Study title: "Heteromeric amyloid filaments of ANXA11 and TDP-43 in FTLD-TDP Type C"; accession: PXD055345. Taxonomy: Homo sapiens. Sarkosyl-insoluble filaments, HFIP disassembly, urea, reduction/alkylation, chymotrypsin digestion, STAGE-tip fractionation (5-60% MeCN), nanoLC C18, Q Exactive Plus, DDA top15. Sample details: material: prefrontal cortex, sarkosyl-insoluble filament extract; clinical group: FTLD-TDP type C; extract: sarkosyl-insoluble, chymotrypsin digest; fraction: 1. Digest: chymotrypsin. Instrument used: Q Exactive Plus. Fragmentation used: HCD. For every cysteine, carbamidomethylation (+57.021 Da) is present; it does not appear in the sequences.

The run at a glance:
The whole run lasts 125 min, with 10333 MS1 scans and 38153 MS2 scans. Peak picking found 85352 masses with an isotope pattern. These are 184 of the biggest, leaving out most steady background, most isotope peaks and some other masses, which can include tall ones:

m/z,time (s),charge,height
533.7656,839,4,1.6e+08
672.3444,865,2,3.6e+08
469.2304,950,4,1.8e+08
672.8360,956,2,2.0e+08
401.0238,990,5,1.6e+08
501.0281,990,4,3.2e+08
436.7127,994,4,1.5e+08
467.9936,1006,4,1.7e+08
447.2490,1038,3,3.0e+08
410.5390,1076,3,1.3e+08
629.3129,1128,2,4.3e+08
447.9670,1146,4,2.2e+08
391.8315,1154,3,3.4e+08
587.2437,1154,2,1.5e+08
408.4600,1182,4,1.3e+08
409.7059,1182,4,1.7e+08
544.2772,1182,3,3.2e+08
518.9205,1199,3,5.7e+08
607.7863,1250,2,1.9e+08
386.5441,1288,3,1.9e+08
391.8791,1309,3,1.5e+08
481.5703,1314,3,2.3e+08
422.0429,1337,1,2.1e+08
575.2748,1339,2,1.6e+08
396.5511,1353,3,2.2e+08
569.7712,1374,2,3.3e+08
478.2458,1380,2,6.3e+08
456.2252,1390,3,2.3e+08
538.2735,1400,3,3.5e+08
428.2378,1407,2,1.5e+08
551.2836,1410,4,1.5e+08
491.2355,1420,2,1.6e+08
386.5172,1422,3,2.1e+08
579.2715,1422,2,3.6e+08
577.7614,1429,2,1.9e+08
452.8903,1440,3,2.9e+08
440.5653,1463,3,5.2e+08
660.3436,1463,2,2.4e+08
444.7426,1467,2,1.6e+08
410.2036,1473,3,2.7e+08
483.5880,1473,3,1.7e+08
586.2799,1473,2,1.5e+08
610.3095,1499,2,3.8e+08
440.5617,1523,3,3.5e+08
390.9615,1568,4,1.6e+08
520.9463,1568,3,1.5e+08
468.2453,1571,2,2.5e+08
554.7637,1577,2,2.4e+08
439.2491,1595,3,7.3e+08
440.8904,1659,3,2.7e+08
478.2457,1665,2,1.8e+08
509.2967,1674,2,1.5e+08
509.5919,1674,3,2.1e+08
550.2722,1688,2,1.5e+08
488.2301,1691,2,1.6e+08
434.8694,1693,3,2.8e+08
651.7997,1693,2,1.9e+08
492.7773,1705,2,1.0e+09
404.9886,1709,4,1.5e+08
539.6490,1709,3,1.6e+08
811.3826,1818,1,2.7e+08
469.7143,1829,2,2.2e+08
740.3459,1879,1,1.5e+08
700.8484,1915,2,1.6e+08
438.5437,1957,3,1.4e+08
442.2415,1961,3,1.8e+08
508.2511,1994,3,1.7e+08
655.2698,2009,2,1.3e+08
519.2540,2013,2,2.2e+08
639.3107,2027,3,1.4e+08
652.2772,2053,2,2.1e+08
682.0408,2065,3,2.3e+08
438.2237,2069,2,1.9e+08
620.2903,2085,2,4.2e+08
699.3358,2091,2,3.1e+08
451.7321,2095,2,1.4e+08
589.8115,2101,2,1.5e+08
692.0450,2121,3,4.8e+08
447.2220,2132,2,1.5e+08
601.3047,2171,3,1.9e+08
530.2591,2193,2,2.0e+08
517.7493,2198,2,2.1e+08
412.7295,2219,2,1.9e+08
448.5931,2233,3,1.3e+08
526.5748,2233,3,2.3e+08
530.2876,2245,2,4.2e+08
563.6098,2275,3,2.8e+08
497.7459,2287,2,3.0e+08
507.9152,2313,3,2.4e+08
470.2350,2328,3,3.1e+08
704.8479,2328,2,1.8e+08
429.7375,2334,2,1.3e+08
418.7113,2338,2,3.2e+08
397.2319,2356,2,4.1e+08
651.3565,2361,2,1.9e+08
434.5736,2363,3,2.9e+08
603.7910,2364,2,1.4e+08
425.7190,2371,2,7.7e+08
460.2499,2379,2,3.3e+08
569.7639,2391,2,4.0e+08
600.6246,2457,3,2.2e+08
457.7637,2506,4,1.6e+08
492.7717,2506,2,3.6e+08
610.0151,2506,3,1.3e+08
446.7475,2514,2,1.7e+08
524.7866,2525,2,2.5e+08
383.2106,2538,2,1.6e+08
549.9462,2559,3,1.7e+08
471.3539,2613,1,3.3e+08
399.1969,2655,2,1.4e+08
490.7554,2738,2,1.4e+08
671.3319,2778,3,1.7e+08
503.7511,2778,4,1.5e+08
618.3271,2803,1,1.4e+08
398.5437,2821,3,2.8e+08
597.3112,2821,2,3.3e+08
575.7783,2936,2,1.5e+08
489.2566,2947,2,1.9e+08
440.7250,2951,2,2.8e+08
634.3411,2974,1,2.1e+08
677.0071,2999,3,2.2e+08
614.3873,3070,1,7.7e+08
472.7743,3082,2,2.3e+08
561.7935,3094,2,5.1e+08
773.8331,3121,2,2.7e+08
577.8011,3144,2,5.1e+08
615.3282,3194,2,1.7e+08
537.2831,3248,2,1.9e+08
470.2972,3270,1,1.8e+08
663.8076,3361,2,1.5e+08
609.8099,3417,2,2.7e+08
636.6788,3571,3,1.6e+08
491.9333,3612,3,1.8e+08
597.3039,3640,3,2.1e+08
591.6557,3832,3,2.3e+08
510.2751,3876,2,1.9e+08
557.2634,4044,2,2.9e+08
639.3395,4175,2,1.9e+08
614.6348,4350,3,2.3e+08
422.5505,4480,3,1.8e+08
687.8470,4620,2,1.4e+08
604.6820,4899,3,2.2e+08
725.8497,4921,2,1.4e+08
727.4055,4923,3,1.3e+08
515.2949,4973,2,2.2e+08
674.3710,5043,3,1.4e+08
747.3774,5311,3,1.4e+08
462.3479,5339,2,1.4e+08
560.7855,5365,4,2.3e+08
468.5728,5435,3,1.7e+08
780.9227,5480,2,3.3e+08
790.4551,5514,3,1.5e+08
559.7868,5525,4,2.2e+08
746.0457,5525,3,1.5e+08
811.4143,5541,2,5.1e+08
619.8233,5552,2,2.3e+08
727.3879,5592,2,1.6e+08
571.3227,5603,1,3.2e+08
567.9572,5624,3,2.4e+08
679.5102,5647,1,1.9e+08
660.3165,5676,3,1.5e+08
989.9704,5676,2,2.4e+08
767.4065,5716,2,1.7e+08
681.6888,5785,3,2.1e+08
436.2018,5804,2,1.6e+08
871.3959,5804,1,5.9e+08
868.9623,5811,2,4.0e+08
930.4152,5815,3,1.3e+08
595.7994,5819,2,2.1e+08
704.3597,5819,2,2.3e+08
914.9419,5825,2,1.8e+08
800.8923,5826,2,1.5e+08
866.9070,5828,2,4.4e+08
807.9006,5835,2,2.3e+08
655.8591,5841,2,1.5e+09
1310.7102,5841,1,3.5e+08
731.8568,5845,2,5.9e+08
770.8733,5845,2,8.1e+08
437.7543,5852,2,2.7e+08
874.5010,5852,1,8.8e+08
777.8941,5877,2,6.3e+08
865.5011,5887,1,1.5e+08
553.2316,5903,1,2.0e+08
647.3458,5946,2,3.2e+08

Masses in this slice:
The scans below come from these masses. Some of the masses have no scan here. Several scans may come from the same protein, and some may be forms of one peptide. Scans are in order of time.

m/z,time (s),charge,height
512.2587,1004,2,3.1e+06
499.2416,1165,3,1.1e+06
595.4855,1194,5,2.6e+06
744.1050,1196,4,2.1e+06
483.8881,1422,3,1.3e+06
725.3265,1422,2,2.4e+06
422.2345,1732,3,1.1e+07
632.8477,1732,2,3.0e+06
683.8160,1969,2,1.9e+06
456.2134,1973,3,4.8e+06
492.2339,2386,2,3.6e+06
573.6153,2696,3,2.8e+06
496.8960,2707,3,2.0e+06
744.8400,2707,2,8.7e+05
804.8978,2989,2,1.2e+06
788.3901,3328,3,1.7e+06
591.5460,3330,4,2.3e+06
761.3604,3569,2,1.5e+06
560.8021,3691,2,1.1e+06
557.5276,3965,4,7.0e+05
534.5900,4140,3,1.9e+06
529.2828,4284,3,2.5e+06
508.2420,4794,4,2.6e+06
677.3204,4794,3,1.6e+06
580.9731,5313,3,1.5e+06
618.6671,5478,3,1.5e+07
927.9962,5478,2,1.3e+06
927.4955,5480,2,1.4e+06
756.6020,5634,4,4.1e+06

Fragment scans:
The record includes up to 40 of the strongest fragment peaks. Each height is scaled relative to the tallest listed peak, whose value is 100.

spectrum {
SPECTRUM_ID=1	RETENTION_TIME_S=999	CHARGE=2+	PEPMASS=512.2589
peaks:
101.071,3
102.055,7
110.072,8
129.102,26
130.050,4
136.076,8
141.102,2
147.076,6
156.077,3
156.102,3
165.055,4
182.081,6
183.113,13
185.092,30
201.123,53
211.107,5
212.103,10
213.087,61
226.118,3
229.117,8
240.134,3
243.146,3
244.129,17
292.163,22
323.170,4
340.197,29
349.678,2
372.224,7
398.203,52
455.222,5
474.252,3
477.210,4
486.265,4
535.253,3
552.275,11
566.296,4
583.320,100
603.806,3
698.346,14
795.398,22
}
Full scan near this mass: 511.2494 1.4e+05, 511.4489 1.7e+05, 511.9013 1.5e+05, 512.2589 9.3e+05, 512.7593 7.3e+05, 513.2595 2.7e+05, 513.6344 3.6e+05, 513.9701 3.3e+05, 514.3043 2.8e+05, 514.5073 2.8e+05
Candidate sequences:
1) EVPDPNKPQ (99%)
Source protein: IQ motif and SEC7 domain-containing protein 1 (IQSEC1, Q6DN90)
What each peak is: 583.320 [y5], 213.087 [PD internal], 201.123 [a2], 398.203 [y7++], 185.092 [PD-CO internal], 340.197 [PNK internal], 795.398 [y7], 292.163 [y5++], 244.129 [y2], 698.346 [y6], 552.275 [PDPNK internal], 212.103 [PN internal], 229.117 [b2], 372.224 [y3], 102.055 [a1], 147.076 [y1], 455.222 [DPNK internal], 211.107 [b2-H2O], 566.296 [y5-NH3], 130.050 [y1-NH3], 486.265 [y4], 101.071 [imm Q], 243.146 [NK internal], 226.118 [y2-H2O], 349.678 [y6++]

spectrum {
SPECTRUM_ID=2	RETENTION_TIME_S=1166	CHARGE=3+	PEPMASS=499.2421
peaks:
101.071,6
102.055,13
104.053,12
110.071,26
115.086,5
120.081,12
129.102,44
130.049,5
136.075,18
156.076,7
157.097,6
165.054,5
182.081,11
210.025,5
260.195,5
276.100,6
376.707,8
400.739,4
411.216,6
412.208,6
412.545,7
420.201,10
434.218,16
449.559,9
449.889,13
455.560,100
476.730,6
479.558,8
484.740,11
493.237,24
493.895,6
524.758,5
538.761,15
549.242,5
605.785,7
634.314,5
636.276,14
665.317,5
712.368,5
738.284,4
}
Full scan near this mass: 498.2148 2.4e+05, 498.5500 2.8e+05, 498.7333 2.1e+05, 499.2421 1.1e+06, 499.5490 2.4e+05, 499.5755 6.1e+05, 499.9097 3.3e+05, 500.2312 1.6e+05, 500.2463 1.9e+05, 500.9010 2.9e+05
Candidate sequences:
1) ERLRSSMSENRM (90%)
Source protein: IQ motif and SEC7 domain-containing protein 1 (IQSEC1, Q6DN90)
What each peak is: 493.237 [prec-H2O+++], 538.761 [b9++], 636.276 [y5], 102.055 [a1], 104.053 [imm M], 420.201 [y3], 605.785 [y10++], 665.317 [b11-NH3++], 712.368 [b6-NH3], 549.242 [y4]

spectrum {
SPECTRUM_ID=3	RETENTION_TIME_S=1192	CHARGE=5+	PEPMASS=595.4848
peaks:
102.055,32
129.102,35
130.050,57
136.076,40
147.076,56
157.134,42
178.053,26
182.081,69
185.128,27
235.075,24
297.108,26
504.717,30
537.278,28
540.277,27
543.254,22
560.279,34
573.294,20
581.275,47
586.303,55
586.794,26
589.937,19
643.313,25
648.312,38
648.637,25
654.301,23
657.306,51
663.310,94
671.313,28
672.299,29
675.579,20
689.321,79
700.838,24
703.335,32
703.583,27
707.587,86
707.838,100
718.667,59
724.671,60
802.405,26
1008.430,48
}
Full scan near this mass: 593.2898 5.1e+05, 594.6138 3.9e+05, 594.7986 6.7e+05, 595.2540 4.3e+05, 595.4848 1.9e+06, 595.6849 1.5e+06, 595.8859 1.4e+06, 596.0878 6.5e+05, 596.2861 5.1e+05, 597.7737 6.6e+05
Candidate sequences:
1) ALAHKEDKADTDTSCRSTPSLERQEQ (90%)
Source protein: IQ motif and SEC7 domain-containing protein 1 (IQSEC1, Q6DN90)
What each peak is: 663.310 [b18+++], 689.321 [y5], 724.671 [b20+++], 130.050 [y1-NH3], 147.076 [y1], 581.275 [y25^5], 157.134 [a2], 648.312 [b12++], 560.279 [y4], 102.055 [imm E], 672.299 [y5-NH3], 671.313 [y5-H2O], 540.277 [b10++], 185.128 [b2], 802.405 [y6], 543.254 [y4-NH3]

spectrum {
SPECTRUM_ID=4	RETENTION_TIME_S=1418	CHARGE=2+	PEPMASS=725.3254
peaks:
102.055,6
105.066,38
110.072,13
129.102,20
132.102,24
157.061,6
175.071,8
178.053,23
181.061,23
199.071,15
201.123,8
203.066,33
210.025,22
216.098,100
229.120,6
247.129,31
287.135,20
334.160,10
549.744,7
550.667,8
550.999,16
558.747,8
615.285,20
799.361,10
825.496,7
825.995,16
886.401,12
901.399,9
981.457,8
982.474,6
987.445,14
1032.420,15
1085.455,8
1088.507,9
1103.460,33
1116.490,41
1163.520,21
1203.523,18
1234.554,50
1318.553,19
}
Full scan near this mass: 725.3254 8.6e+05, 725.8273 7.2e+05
Candidate sequences:
1) SQAGDRPSSTESDL (99%)
Source protein: IQ motif and SEC7 domain-containing protein 1 (IQSEC1, Q6DN90)
What each peak is: 216.098 [b2], 1234.554 [y12], 1116.490 [b11], 203.066 [SD internal], 247.129 [y2], 132.102 [y1], 1163.520 [y11], 287.135 [b3], 615.285 [b6], 1318.553 [b13], 1203.523 [b12], 199.071 [b2-NH3], 987.445 [b10], 886.401 [b9], 334.160 [y3], 799.361 [b8], 175.071 [SS internal], 558.747 [b11++], 549.744 [b11-H2O++], 102.055 [imm E], 157.061 [SS-H2O internal], 229.120 [y2-H2O]

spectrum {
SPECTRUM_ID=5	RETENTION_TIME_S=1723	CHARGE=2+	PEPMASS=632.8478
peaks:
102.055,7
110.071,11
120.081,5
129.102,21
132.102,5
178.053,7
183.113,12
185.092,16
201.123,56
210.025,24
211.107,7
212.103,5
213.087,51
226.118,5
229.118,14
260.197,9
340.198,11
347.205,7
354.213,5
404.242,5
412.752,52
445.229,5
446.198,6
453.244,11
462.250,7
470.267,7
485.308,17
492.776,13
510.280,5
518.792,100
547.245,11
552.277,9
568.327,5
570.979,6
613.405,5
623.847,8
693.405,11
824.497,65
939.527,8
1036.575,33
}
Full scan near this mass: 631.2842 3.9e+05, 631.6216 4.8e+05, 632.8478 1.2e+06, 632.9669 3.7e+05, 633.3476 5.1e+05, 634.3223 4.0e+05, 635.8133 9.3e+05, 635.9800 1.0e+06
Against scan 1, this peptide measures about 241.18 Da heavier. Shared peaks include scan 1's b2. Moved by the same mass, divided by the ion's charge: that scan's y2 to 485.308 (y4 here), y3 to 613.405 (y5 here), y5 to 824.497 (y7 here), y5++ to 412.752 (y7++ here), y6 to 939.527 (y8 here).
Candidate sequences:
1) EVPDPNKPQKL (99%)
Source protein: IQ motif and SEC7 domain-containing protein 1 (IQSEC1, Q6DN90)
What each peak is: 518.792 [y9++], 824.497 [y7], 201.123 [a2], 412.752 [y7++], 213.087 [PD internal], 1036.575 [y9], 485.308 [y4], 185.092 [PD-CO internal], 229.118 [b2], 340.198 [PNK internal], 693.405 [PNKPQK internal], 260.197 [y2], 552.277 [PDPNK internal], 623.847 [prec-H2O++], 939.527 [y8], 470.267 [y8++], 211.107 [b2-H2O], 102.055 [a1], 226.118 [PQ internal], 510.280 [y9-NH3++], 354.213 [KPQ internal], 132.102 [y1], 212.103 [PN internal], 613.405 [y5], 404.242 [y7-NH3++], 568.327 [y10++]

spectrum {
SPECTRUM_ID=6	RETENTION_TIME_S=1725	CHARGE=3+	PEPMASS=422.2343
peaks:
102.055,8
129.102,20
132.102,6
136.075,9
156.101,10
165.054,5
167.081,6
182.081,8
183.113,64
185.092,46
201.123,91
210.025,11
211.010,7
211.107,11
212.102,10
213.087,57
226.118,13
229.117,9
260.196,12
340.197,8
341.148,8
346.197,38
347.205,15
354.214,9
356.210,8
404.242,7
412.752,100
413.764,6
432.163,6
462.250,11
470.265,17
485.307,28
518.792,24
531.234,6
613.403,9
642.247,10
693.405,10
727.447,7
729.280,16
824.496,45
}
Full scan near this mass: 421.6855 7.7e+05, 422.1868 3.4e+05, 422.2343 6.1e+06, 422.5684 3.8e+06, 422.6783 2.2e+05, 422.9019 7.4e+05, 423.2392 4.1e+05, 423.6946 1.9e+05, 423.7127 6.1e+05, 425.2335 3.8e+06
Same neutral mass as scan 5, at another charge and at about the same time. Recurring here: that scan's y1, y2, y4, y5, y7, y7++, y8++ and y9++.
Candidate sequences:
1) EVPDPNKPQKL (99%)
Source protein: IQ motif and SEC7 domain-containing protein 1 (IQSEC1, Q6DN90)
What each peak is: 412.752 [y7++], 201.123 [a2], 213.087 [PD internal], 185.092 [PD-CO internal], 824.496 [y7], 346.197 [y9+++], 485.307 [y4], 518.792 [y9++], 470.265 [y8++], 226.118 [PQ internal], 260.196 [y2], 211.107 [b2-H2O], 693.405 [PNKPQK internal], 212.102 [PN internal], 354.214 [KPQ internal], 229.117 [b2], 613.403 [y5], 340.197 [PNK internal], 102.055 [a1], 404.242 [y7-NH3++], 727.447 [y6], 132.102 [y1]

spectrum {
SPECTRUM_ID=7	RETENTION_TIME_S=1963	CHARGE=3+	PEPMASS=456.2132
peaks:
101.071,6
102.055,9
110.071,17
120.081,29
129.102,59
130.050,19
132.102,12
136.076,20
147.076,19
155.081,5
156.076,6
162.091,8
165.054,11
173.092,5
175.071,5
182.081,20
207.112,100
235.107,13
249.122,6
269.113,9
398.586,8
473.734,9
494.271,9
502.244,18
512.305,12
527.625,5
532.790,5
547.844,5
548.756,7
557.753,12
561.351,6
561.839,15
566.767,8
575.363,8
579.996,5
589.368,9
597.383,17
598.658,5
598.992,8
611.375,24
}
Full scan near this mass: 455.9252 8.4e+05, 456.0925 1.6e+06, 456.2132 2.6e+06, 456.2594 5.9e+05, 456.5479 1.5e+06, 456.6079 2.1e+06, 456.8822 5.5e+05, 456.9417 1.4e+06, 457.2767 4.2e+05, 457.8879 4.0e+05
Candidate sequences:
1) SFEGPEKVHSSY (90%)
Source protein: IQ motif and SEC7 domain-containing protein 1 (IQSEC1, Q6DN90)
What each peak is: 207.112 [a2], 120.081 [imm F], 182.081 [y1], 136.076 [imm Y], 147.076 [SS-CO internal], 502.244 [y9++], 110.071 [imm H], 235.107 [b2], 269.113 [y2], 494.271 [EKVH internal], 102.055 [imm E], 473.734 [y8++], 566.767 [y10++], 175.071 [SS internal], 155.081 [GP internal]

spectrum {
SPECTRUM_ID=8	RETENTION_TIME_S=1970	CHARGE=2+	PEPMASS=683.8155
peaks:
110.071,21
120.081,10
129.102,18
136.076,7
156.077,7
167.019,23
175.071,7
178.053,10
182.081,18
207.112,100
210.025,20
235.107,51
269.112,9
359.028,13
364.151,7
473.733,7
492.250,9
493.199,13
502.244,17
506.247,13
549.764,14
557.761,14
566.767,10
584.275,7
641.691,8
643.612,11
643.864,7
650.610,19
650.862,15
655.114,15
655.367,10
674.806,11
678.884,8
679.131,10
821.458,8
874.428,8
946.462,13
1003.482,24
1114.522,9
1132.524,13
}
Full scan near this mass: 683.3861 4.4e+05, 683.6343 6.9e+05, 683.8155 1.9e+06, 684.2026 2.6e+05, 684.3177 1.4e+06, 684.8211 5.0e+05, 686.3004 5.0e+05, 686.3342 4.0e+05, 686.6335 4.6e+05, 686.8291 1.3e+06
Same neutral mass as scan 7, at another charge and at about the same time. The peaks in common include scan 7's b2, y1, y2, y8++, y9++ and y10++.
Candidate sequences:
1) SFEGPEKVHSSY (99%)
Source protein: IQ motif and SEC7 domain-containing protein 1 (IQSEC1, Q6DN90)
What each peak is: 207.112 [a2], 235.107 [b2], 1003.482 [y9], 110.071 [imm H], 182.081 [y1], 502.244 [y9++], 557.761 [y10-H2O++], 549.764 [b10++], 1132.524 [y10], 946.462 [y8], 506.247 [b9++], 493.199 [y4], 674.806 [prec-H2O++], 566.767 [y10++], 120.081 [imm F], 269.112 [y2], 1114.522 [y10-H2O], 874.428 [b8], 364.151 [b3], 584.275 [b11-H2O++], 175.071 [SS internal], 136.076 [imm Y], 473.733 [y8++]

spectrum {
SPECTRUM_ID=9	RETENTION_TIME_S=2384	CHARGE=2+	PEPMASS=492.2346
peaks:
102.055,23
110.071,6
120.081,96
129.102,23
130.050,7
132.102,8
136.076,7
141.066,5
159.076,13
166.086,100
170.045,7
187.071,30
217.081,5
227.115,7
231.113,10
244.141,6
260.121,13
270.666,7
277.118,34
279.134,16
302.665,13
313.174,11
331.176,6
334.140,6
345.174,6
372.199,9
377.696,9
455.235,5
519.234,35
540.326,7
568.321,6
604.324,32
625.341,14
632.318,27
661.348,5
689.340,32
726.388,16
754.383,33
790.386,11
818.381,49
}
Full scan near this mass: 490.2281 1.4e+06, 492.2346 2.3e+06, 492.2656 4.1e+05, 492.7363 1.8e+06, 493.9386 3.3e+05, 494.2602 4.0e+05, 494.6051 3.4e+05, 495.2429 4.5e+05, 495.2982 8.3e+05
Candidate sequences:
1) SRQM(ox)IGEF (99%)
Source protein: IQ motif and SEC7 domain-containing protein 1 (IQSEC1, Q6DN90) (or a close relative)
What each peak is: 166.086 [y1], 120.081 [imm F], 818.381 [b7], 519.234 [b4], 277.118 [y2-H2O], 754.383 [b7-CH4SO], 604.324 [a5], 689.340 [b6], 187.071 [GE internal], 632.318 [b5], 102.055 [imm E], 625.341 [b6-CH4SO], 260.121 [b4++], 159.076 [GE-CO internal], 790.386 [a7], 372.199 [b3], 227.115 [b2-NH3], 568.321 [b5-CH4SO], 244.141 [b2], 345.174 [b6++], 334.140 [y3-H2O], 455.235 [b4-CH4SO], 661.348 [a6]

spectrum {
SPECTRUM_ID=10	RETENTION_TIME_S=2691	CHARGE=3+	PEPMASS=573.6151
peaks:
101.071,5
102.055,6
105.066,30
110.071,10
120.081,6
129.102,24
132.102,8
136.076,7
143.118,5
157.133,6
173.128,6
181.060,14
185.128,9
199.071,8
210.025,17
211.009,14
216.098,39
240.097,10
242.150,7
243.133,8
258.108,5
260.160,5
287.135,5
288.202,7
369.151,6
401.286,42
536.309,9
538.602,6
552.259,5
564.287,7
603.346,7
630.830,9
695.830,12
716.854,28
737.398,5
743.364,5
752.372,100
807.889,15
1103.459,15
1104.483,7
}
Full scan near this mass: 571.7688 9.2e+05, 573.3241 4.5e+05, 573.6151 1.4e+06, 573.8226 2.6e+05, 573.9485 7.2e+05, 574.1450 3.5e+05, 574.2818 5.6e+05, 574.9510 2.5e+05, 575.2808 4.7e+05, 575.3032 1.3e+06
Against scan 4, this peptide measures about 269.19 Da heavier. The peaks in common include that scan's b2, b3 and y1. Moved by the same mass: scan 4's y3 to 603.346 (y5 here).
Candidate sequences:
1) SQAGDRPSSTESDLRL (90%)
Source protein: IQ motif and SEC7 domain-containing protein 1 (IQSEC1, Q6DN90)
What each peak is: 752.372 [y14++], 401.286 [y3], 216.098 [b2], 716.854 [y13++], 807.889 [y15-NH3++], 630.830 [y11++], 132.102 [y1], 199.071 [b2-NH3], 288.202 [y2], 603.346 [y5], 102.055 [imm E], 743.364 [y14-H2O++], 287.135 [b3], 101.071 [imm Q]

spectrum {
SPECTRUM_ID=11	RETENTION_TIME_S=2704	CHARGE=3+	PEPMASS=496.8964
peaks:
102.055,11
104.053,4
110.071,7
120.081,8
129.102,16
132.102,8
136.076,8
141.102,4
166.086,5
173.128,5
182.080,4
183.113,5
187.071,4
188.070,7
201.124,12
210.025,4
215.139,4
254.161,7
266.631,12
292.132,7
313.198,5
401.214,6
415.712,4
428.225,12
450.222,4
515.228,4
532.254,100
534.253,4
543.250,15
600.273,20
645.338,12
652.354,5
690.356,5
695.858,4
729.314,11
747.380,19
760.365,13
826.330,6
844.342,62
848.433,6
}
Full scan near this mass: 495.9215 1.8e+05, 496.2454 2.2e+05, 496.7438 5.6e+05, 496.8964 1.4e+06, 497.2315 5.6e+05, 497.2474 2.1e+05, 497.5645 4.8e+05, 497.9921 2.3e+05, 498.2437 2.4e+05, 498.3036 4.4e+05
Candidate sequences:
1) RGVDDGEDIPREM (99%)
Source protein: IQ motif and SEC7 domain-containing protein 1 (IQSEC1, Q6DN90)
What each peak is: 532.254 [y4], 844.342 [b8], 600.273 [b6], 543.250 [b5], 760.365 [y6], 428.225 [b4], 645.338 [y5], 266.631 [y4++], 102.055 [imm E], 729.314 [b7], 254.161 [PR internal], 826.330 [b8-H2O], 313.198 [b3], 187.071 [GE internal], 104.053 [imm M], 515.228 [y4-NH3]

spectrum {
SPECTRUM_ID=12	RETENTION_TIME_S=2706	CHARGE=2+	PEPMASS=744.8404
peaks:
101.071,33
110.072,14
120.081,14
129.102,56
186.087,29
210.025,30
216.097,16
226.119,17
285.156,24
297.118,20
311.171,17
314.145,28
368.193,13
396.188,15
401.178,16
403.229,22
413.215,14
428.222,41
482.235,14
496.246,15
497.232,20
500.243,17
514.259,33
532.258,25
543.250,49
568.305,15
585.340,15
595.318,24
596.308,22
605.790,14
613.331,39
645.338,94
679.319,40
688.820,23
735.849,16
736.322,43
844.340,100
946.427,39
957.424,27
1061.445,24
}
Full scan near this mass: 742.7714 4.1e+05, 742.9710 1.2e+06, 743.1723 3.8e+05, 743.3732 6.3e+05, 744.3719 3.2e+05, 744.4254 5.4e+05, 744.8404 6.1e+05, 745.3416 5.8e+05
The same neutral mass as scan 11, at another charge and at about the same time. Recurring here: that scan's b4, b5, b8, y4 and y5.
Candidate sequences:
1) RGVDDGEDIPREM (90%)
Source protein: IQ motif and SEC7 domain-containing protein 1 (IQSEC1, Q6DN90)
What each peak is: 844.340 [b8], 645.338 [y5], 543.250 [b5], 736.322 [prec-NH3++], 428.222 [b4], 946.427 [y8], 957.424 [b9], 532.258 [y4], 1061.445 [y9], 605.790 [b11++]

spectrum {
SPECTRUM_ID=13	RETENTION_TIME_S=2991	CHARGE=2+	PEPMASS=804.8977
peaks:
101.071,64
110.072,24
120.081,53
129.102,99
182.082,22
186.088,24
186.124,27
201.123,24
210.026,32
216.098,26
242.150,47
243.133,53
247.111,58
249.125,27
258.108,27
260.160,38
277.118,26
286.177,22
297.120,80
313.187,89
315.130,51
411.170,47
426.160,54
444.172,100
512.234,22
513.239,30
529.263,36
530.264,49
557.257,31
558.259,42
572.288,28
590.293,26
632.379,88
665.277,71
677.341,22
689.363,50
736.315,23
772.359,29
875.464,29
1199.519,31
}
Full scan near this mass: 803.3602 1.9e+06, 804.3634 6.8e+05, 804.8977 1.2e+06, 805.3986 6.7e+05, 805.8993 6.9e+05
Candidate sequences:
1) FEGKQVSVTNDGSQL (90%)
Source protein: IQ motif and SEC7 domain-containing protein 1 (IQSEC1, Q6DN90)
What each peak is: 101.071 [imm Q], 120.081 [imm F], 243.133 [y2-NH3], 689.363 [b6], 242.150 [y2-H2O], 260.160 [y2], 875.464 [b8], 572.288 [b5-H2O], 249.125 [a2], 590.293 [b5], 277.118 [b2]

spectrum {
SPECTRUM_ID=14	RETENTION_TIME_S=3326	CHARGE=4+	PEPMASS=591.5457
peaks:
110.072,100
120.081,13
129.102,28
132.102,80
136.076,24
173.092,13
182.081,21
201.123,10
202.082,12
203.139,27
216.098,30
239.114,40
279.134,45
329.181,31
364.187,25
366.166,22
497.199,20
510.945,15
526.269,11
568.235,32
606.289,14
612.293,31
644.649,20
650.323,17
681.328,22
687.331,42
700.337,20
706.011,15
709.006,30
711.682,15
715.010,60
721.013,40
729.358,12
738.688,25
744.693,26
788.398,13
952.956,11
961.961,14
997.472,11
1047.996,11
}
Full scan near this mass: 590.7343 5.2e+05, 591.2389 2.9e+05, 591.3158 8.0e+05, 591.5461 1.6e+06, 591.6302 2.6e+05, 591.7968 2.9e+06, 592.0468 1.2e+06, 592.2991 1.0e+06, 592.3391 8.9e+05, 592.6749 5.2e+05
Candidate sequences:
1) HTEEAPALDAARARDTEPQTAL (90%)
Source protein: IQ motif and SEC7 domain-containing protein 1 (IQSEC1, Q6DN90)
What each peak is: 110.072 [imm H], 132.102 [y1], 687.331 [b19+++], 239.114 [b2], 721.013 [b20+++], 568.235 [b5], 612.293 [b17+++], 203.139 [y2], 744.693 [b21+++], 497.199 [b4], 644.649 [b18+++], 173.092 [TA internal]

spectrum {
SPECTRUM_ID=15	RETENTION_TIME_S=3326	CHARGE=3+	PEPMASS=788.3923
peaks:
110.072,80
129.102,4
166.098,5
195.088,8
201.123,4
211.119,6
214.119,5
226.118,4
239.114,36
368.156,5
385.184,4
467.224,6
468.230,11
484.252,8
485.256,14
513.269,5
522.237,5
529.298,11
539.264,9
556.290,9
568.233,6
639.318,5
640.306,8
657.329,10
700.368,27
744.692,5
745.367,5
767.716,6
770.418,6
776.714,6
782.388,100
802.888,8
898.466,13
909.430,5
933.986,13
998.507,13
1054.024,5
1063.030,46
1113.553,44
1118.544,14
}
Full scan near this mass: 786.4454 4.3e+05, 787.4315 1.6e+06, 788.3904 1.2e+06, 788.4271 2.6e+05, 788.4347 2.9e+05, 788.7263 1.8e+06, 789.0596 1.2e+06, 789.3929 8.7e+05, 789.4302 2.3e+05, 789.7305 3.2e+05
Candidate sequences:
1) HTEEAPALDAARARDTEPQTAL (90%)
Source protein: IQ motif and SEC7 domain-containing protein 1 (IQSEC1, Q6DN90)
What each peak is: 782.388 [prec-H2O+++], 110.072 [imm H], 1063.030 [y20++], 1113.553 [y21++], 239.114 [b2], 700.368 [y13++], 898.466 [y17++], 998.507 [y19++], 933.986 [y18++], 529.298 [y5], 802.888 [b15++], 211.119 [a2], 568.233 [b5], 1054.024 [y20-H2O++], 909.430 [b17-NH3++], 368.156 [b3], 226.118 [PQ internal]

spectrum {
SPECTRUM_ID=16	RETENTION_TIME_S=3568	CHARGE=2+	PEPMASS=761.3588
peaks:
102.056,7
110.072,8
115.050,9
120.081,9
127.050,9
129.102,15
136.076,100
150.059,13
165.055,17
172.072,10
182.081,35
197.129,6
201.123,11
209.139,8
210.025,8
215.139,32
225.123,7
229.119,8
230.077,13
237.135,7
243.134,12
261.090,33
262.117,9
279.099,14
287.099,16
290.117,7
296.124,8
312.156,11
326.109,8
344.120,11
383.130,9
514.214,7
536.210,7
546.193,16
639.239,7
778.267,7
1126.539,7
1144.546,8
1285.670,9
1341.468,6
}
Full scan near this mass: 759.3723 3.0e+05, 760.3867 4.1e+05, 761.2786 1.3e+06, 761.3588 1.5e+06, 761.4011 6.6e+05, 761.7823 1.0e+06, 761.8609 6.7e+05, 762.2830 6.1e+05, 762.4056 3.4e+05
Candidate sequences:
1) ELSSDLQDKQVEM (90%)
Source protein: IQ motif and SEC7 domain-containing protein 1 (IQSEC1, Q6DN90)
What each peak is: 261.090 [y2-H2O], 215.139 [a2], 279.099 [y2], 150.059 [y1], 243.134 [b2], 312.156 [b3-H2O], 1144.546 [b10], 514.214 [b5-H2O], 102.056 [a1], 225.123 [b2-H2O], 1126.539 [b10-H2O]

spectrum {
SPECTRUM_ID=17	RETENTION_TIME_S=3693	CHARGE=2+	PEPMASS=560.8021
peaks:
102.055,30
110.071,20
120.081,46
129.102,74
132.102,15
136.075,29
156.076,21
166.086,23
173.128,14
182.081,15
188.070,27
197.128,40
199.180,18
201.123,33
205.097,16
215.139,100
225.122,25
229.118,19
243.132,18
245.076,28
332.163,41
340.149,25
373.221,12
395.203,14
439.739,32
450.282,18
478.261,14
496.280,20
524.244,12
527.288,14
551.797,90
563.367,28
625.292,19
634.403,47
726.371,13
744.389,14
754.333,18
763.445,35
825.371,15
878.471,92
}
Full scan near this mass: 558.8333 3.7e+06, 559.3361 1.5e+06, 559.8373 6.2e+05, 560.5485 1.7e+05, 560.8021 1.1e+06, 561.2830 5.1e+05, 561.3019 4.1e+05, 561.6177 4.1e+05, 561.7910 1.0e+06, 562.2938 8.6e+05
Candidate sequences:
1) ELDEALRKF (99%)
Source protein: IQ motif and SEC7 domain-containing protein 1 (IQSEC1, Q6DN90) (or a close relative)
What each peak is: 215.139 [a2], 878.471 [y7], 551.797 [prec-H2O++], 634.403 [y5], 120.081 [imm F], 763.445 [y6], 201.123 [LD-CO internal], 439.739 [y7++], 102.055 [a1], 563.367 [y4], 245.076 [DE internal], 340.149 [b3-H2O], 225.122 [b2-H2O], 166.086 [y1], 496.280 [y8++], 229.118 [LD internal], 450.282 [y3], 243.132 [b2], 478.261 [b8++], 373.221 [y6-H2O++]

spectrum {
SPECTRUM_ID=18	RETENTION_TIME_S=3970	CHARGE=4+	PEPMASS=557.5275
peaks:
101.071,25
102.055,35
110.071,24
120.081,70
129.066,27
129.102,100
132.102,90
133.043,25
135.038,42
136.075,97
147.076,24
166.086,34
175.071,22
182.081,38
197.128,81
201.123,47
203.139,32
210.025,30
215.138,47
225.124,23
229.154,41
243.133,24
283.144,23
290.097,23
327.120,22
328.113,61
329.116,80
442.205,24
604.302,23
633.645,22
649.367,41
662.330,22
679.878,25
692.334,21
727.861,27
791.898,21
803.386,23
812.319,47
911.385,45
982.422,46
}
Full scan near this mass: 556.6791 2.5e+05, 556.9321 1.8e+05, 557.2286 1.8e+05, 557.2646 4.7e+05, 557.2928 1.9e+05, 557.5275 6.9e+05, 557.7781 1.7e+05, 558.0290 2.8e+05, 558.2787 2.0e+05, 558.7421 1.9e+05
Candidate sequences:
1) ELSSDLQDKQVEM(ox)LERKY (90%)
Source protein: IQ motif and SEC7 domain-containing protein 1 (IQSEC1, Q6DN90)
What each peak is: 136.075 [imm Y], 215.138 [a2], 182.081 [y1], 102.055 [a1], 727.861 [y11++], 101.071 [imm Q], 243.133 [b2], 147.076 [y2-NH3++], 290.097 [SSD internal], 604.302 [y14+++], 225.124 [b2-H2O], 662.330 [y16+++], 791.898 [y12++]

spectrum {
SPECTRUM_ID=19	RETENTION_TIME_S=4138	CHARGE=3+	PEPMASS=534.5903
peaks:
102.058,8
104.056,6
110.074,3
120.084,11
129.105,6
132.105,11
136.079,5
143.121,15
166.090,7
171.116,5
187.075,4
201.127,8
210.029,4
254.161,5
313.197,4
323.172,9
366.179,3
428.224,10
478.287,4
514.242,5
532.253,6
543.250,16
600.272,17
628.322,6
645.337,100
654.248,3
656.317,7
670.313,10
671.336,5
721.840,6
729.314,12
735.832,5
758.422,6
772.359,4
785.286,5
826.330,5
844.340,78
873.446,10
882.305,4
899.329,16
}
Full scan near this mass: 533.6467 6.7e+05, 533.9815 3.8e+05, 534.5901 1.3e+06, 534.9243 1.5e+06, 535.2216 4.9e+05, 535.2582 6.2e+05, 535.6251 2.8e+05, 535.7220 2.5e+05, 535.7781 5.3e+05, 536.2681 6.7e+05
Relative to scan 11, this peptide measures about 113.08 Da heavier. The peaks in common include that scan's b3, b4, b5, b6, b7 and b8. Moved by the same mass, divided by the ion's charge: that scan's y4 to 645.337 (y5 here), y4++ to 323.172 (y5++ here), y5 to 758.422 (y6 here), y6 to 873.446 (y7 here).
Candidate sequences:
1) RGVDDGEDIPREML (99%)
Source protein: IQ motif and SEC7 domain-containing protein 1 (IQSEC1, Q6DN90)
What each peak is: 645.337 [y5], 844.340 [b8], 600.272 [b6], 543.250 [b5], 729.314 [b7], 873.446 [y7], 428.224 [b4], 670.313 [b12++], 323.172 [y5++], 758.422 [y6], 254.161 [PR internal], 735.832 [b13++], 826.330 [b8-H2O], 514.242 [PREM internal], 313.197 [b3]

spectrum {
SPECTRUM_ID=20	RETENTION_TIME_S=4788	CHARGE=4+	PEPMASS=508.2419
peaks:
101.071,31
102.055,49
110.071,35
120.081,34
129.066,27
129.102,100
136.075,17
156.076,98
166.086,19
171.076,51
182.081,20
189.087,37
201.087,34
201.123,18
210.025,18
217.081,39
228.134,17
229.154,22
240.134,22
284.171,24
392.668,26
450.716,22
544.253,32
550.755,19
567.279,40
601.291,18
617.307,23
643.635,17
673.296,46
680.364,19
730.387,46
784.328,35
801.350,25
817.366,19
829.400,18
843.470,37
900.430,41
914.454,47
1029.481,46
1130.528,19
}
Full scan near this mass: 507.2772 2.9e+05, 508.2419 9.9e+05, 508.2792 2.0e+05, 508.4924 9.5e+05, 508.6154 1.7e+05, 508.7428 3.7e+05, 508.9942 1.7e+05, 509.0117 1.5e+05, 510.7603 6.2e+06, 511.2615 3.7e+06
Candidate sequences:
1) TDDLRESIAEVQEMEKH (99%)
Source protein: IQ motif and SEC7 domain-containing protein 1 (IQSEC1, Q6DN90)
What each peak is: 156.076 [y1], 102.055 [imm E], 673.296 [y5], 900.430 [y7], 217.081 [b2], 189.087 [a2], 110.071 [imm H], 784.328 [y6-NH3], 201.087 [AE internal], 544.253 [y4], 101.071 [imm Q], 392.668 [y6-NH3++], 801.350 [y6], 284.171 [y2], 450.716 [y7++], 550.755 [y9++], 817.366 [b7], 1130.528 [b10], 201.123 [SI internal], 601.291 [b5], 228.134 [VQ internal], 643.635 [y16+++]

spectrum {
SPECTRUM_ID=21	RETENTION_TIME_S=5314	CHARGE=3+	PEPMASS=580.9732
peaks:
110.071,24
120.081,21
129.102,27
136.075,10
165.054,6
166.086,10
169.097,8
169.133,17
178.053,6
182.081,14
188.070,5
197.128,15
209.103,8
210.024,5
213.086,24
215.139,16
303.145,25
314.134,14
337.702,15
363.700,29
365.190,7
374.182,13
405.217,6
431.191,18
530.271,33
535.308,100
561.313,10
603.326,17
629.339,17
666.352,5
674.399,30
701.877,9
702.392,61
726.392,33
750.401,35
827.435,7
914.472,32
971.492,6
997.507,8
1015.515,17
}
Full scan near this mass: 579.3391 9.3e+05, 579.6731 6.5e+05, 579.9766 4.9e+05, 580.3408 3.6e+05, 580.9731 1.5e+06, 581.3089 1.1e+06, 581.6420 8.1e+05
Candidate sequences:
1) IERGFVPDTPVGVAHF (99%)
Source protein: IQ motif and SEC7 domain-containing protein 1 (IQSEC1, Q6DN90)
What each peak is: 702.392 [b6], 530.271 [y5], 726.392 [y7], 914.472 [b8], 674.399 [a6], 363.700 [y7++], 303.145 [y2], 213.086 [PD internal], 110.071 [imm H], 120.081 [imm F], 1015.515 [b9], 629.339 [y6], 169.133 [VP-CO internal], 603.326 [b5], 215.139 [a2], 197.128 [VP internal], 314.134 [PDT internal], 374.182 [y3], 166.086 [y1], 561.313 [PVGVAH internal], 997.507 [b9-H2O], 209.103 [AH internal], 365.190 [GVAH internal], 827.435 [y8], 405.217 [y8-H2O++]

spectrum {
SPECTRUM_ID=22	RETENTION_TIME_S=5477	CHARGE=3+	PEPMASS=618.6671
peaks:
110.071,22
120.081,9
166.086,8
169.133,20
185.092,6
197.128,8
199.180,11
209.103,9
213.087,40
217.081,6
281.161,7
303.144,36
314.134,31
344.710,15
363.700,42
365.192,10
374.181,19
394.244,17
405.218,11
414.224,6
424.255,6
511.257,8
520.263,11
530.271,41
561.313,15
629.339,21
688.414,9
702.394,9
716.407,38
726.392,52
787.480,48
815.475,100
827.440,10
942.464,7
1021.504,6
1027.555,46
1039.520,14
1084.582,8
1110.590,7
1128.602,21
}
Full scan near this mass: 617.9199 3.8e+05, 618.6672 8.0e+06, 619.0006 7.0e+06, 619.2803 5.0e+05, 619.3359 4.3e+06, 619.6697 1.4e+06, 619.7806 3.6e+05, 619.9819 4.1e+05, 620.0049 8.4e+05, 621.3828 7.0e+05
Against scan 21, this peptide measures about 113.08 Da heavier. Recurring here: that scan's y1, y2, y3, y5, y6, y7, y7++ and y8. Moved by the same mass: scan 21's b5 to 716.407 (b6 here), b6 to 815.475 (b7 here), b8 to 1027.555 (b9 here), b9 to 1128.602 (b10 here).
Candidate sequences:
1) LIERGFVPDTPVGVAHF (99%)
Source protein: IQ motif and SEC7 domain-containing protein 1 (IQSEC1, Q6DN90)
What each peak is: 815.475 [b7], 726.392 [y7], 787.480 [a7], 1027.555 [b9], 363.700 [y7++], 530.271 [y5], 213.087 [PD internal], 716.407 [b6], 303.144 [y2], 314.134 [PDT internal], 110.071 [imm H], 629.339 [y6], 1128.602 [b10], 169.133 [VP-CO internal], 374.181 [y3], 561.313 [PVGVAH internal], 1039.520 [y10], 405.218 [y8-H2O++], 520.263 [y10++], 199.180 [a2], 365.192 [GVAH internal], 827.440 [y8], 688.414 [a6], 120.081 [imm F], 209.103 [AH internal], 197.128 [VP internal], 511.257 [y10-H2O++], 166.086 [y1], 1110.590 [b10-H2O], 942.464 [y9], 185.092 [PD-CO internal], 414.224 [y8++], 424.255 [PVGVA internal], 1021.504 [y10-H2O], 217.081 [DT internal]

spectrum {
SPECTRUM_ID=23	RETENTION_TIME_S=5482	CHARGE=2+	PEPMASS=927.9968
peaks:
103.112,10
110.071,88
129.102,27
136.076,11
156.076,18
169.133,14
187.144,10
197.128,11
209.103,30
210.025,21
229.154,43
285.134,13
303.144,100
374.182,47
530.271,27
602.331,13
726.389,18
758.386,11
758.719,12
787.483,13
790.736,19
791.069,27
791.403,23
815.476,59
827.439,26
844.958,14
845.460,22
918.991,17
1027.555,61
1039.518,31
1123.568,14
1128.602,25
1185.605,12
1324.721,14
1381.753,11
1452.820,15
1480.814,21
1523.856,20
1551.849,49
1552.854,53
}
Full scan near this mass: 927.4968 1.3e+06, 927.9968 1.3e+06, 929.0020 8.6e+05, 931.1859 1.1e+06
Candidate sequences:
1) LIERGFVPDTPVGVAHF isolated at M+1 (99%)
Source protein: IQ motif and SEC7 domain-containing protein 1 (IQSEC1, Q6DN90)
What each peak is: 303.144 [y2], 110.071 [imm H], 1027.555 [b9], 815.476 [b7], 1552.854 [b15 iso1], 1551.849 [b15], 374.182 [y3], 1039.518 [y10], 209.103 [AH internal], 530.271 [y5], 827.439 [y8], 1128.602 [b10], 845.460 [b16++ iso1], 1480.814 [b14], 1523.856 [a15], 726.389 [y7], 918.991 [prec-NH3++], 1452.820 [a14], 844.958 [b16++], 169.133 [VP-CO internal], 1324.721 [b12], 285.134 [y2-H2O], 787.483 [a7], 197.128 [VP internal], 1381.753 [b13]

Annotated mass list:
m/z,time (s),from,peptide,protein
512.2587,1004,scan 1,EVPDPNKPQ,IQSEC1
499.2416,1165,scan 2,ERLRSSMSENRM,IQSEC1
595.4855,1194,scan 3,ALAHKEDKADTDTSCRSTPSLERQEQ,IQSEC1
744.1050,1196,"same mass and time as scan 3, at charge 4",ALAHKEDKADTDTSCRSTPSLERQEQ,IQSEC1
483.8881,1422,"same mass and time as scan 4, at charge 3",SQAGDRPSSTESDL,IQSEC1
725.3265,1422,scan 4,SQAGDRPSSTESDL,IQSEC1
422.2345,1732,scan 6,EVPDPNKPQKL,IQSEC1
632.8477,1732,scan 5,EVPDPNKPQKL,IQSEC1
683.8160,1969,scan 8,SFEGPEKVHSSY,IQSEC1
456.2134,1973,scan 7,SFEGPEKVHSSY,IQSEC1
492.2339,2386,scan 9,SRQM(ox)IGEF,IQSEC1 (or a close relative)
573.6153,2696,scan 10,SQAGDRPSSTESDLRL,IQSEC1
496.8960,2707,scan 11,RGVDDGEDIPREM,IQSEC1
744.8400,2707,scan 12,RGVDDGEDIPREM,IQSEC1
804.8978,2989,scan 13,FEGKQVSVTNDGSQL,IQSEC1
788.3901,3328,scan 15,HTEEAPALDAARARDTEPQTAL,IQSEC1
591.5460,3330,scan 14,HTEEAPALDAARARDTEPQTAL,IQSEC1
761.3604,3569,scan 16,ELSSDLQDKQVEM,IQSEC1
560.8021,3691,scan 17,ELDEALRKF,IQSEC1 (or a close relative)
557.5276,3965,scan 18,ELSSDLQDKQVEM(ox)LERKY,IQSEC1
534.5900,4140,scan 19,RGVDDGEDIPREML,IQSEC1
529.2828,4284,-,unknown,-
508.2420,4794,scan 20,TDDLRESIAEVQEMEKH,IQSEC1
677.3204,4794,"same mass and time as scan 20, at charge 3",TDDLRESIAEVQEMEKH,IQSEC1
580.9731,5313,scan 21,IERGFVPDTPVGVAHF,IQSEC1
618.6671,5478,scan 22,LIERGFVPDTPVGVAHF,IQSEC1
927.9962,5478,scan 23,LIERGFVPDTPVGVAHF isolated at M+1,IQSEC1
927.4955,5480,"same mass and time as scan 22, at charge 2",LIERGFVPDTPVGVAHF,IQSEC1
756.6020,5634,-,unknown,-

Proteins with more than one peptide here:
- Scans 1, 2, 3, 4, 5, 6, 7, 8, 9, 10, 11, 12, 13, 14, 15, 16, 17, 18, 19, 20, 21, 22 and 23: 18 peptides of IQ motif and SEC7 domain-containing protein 1 (IQSEC1, Q6DN90). These scans cover residues 111-128, 155-166, 180-206, 264-285, 319-334, 345-370, 546-562, 570-577, 603-611, 687-700, 761-771 and 854-870 of its 963 residues. 2 of the peptides could also come from a close relative.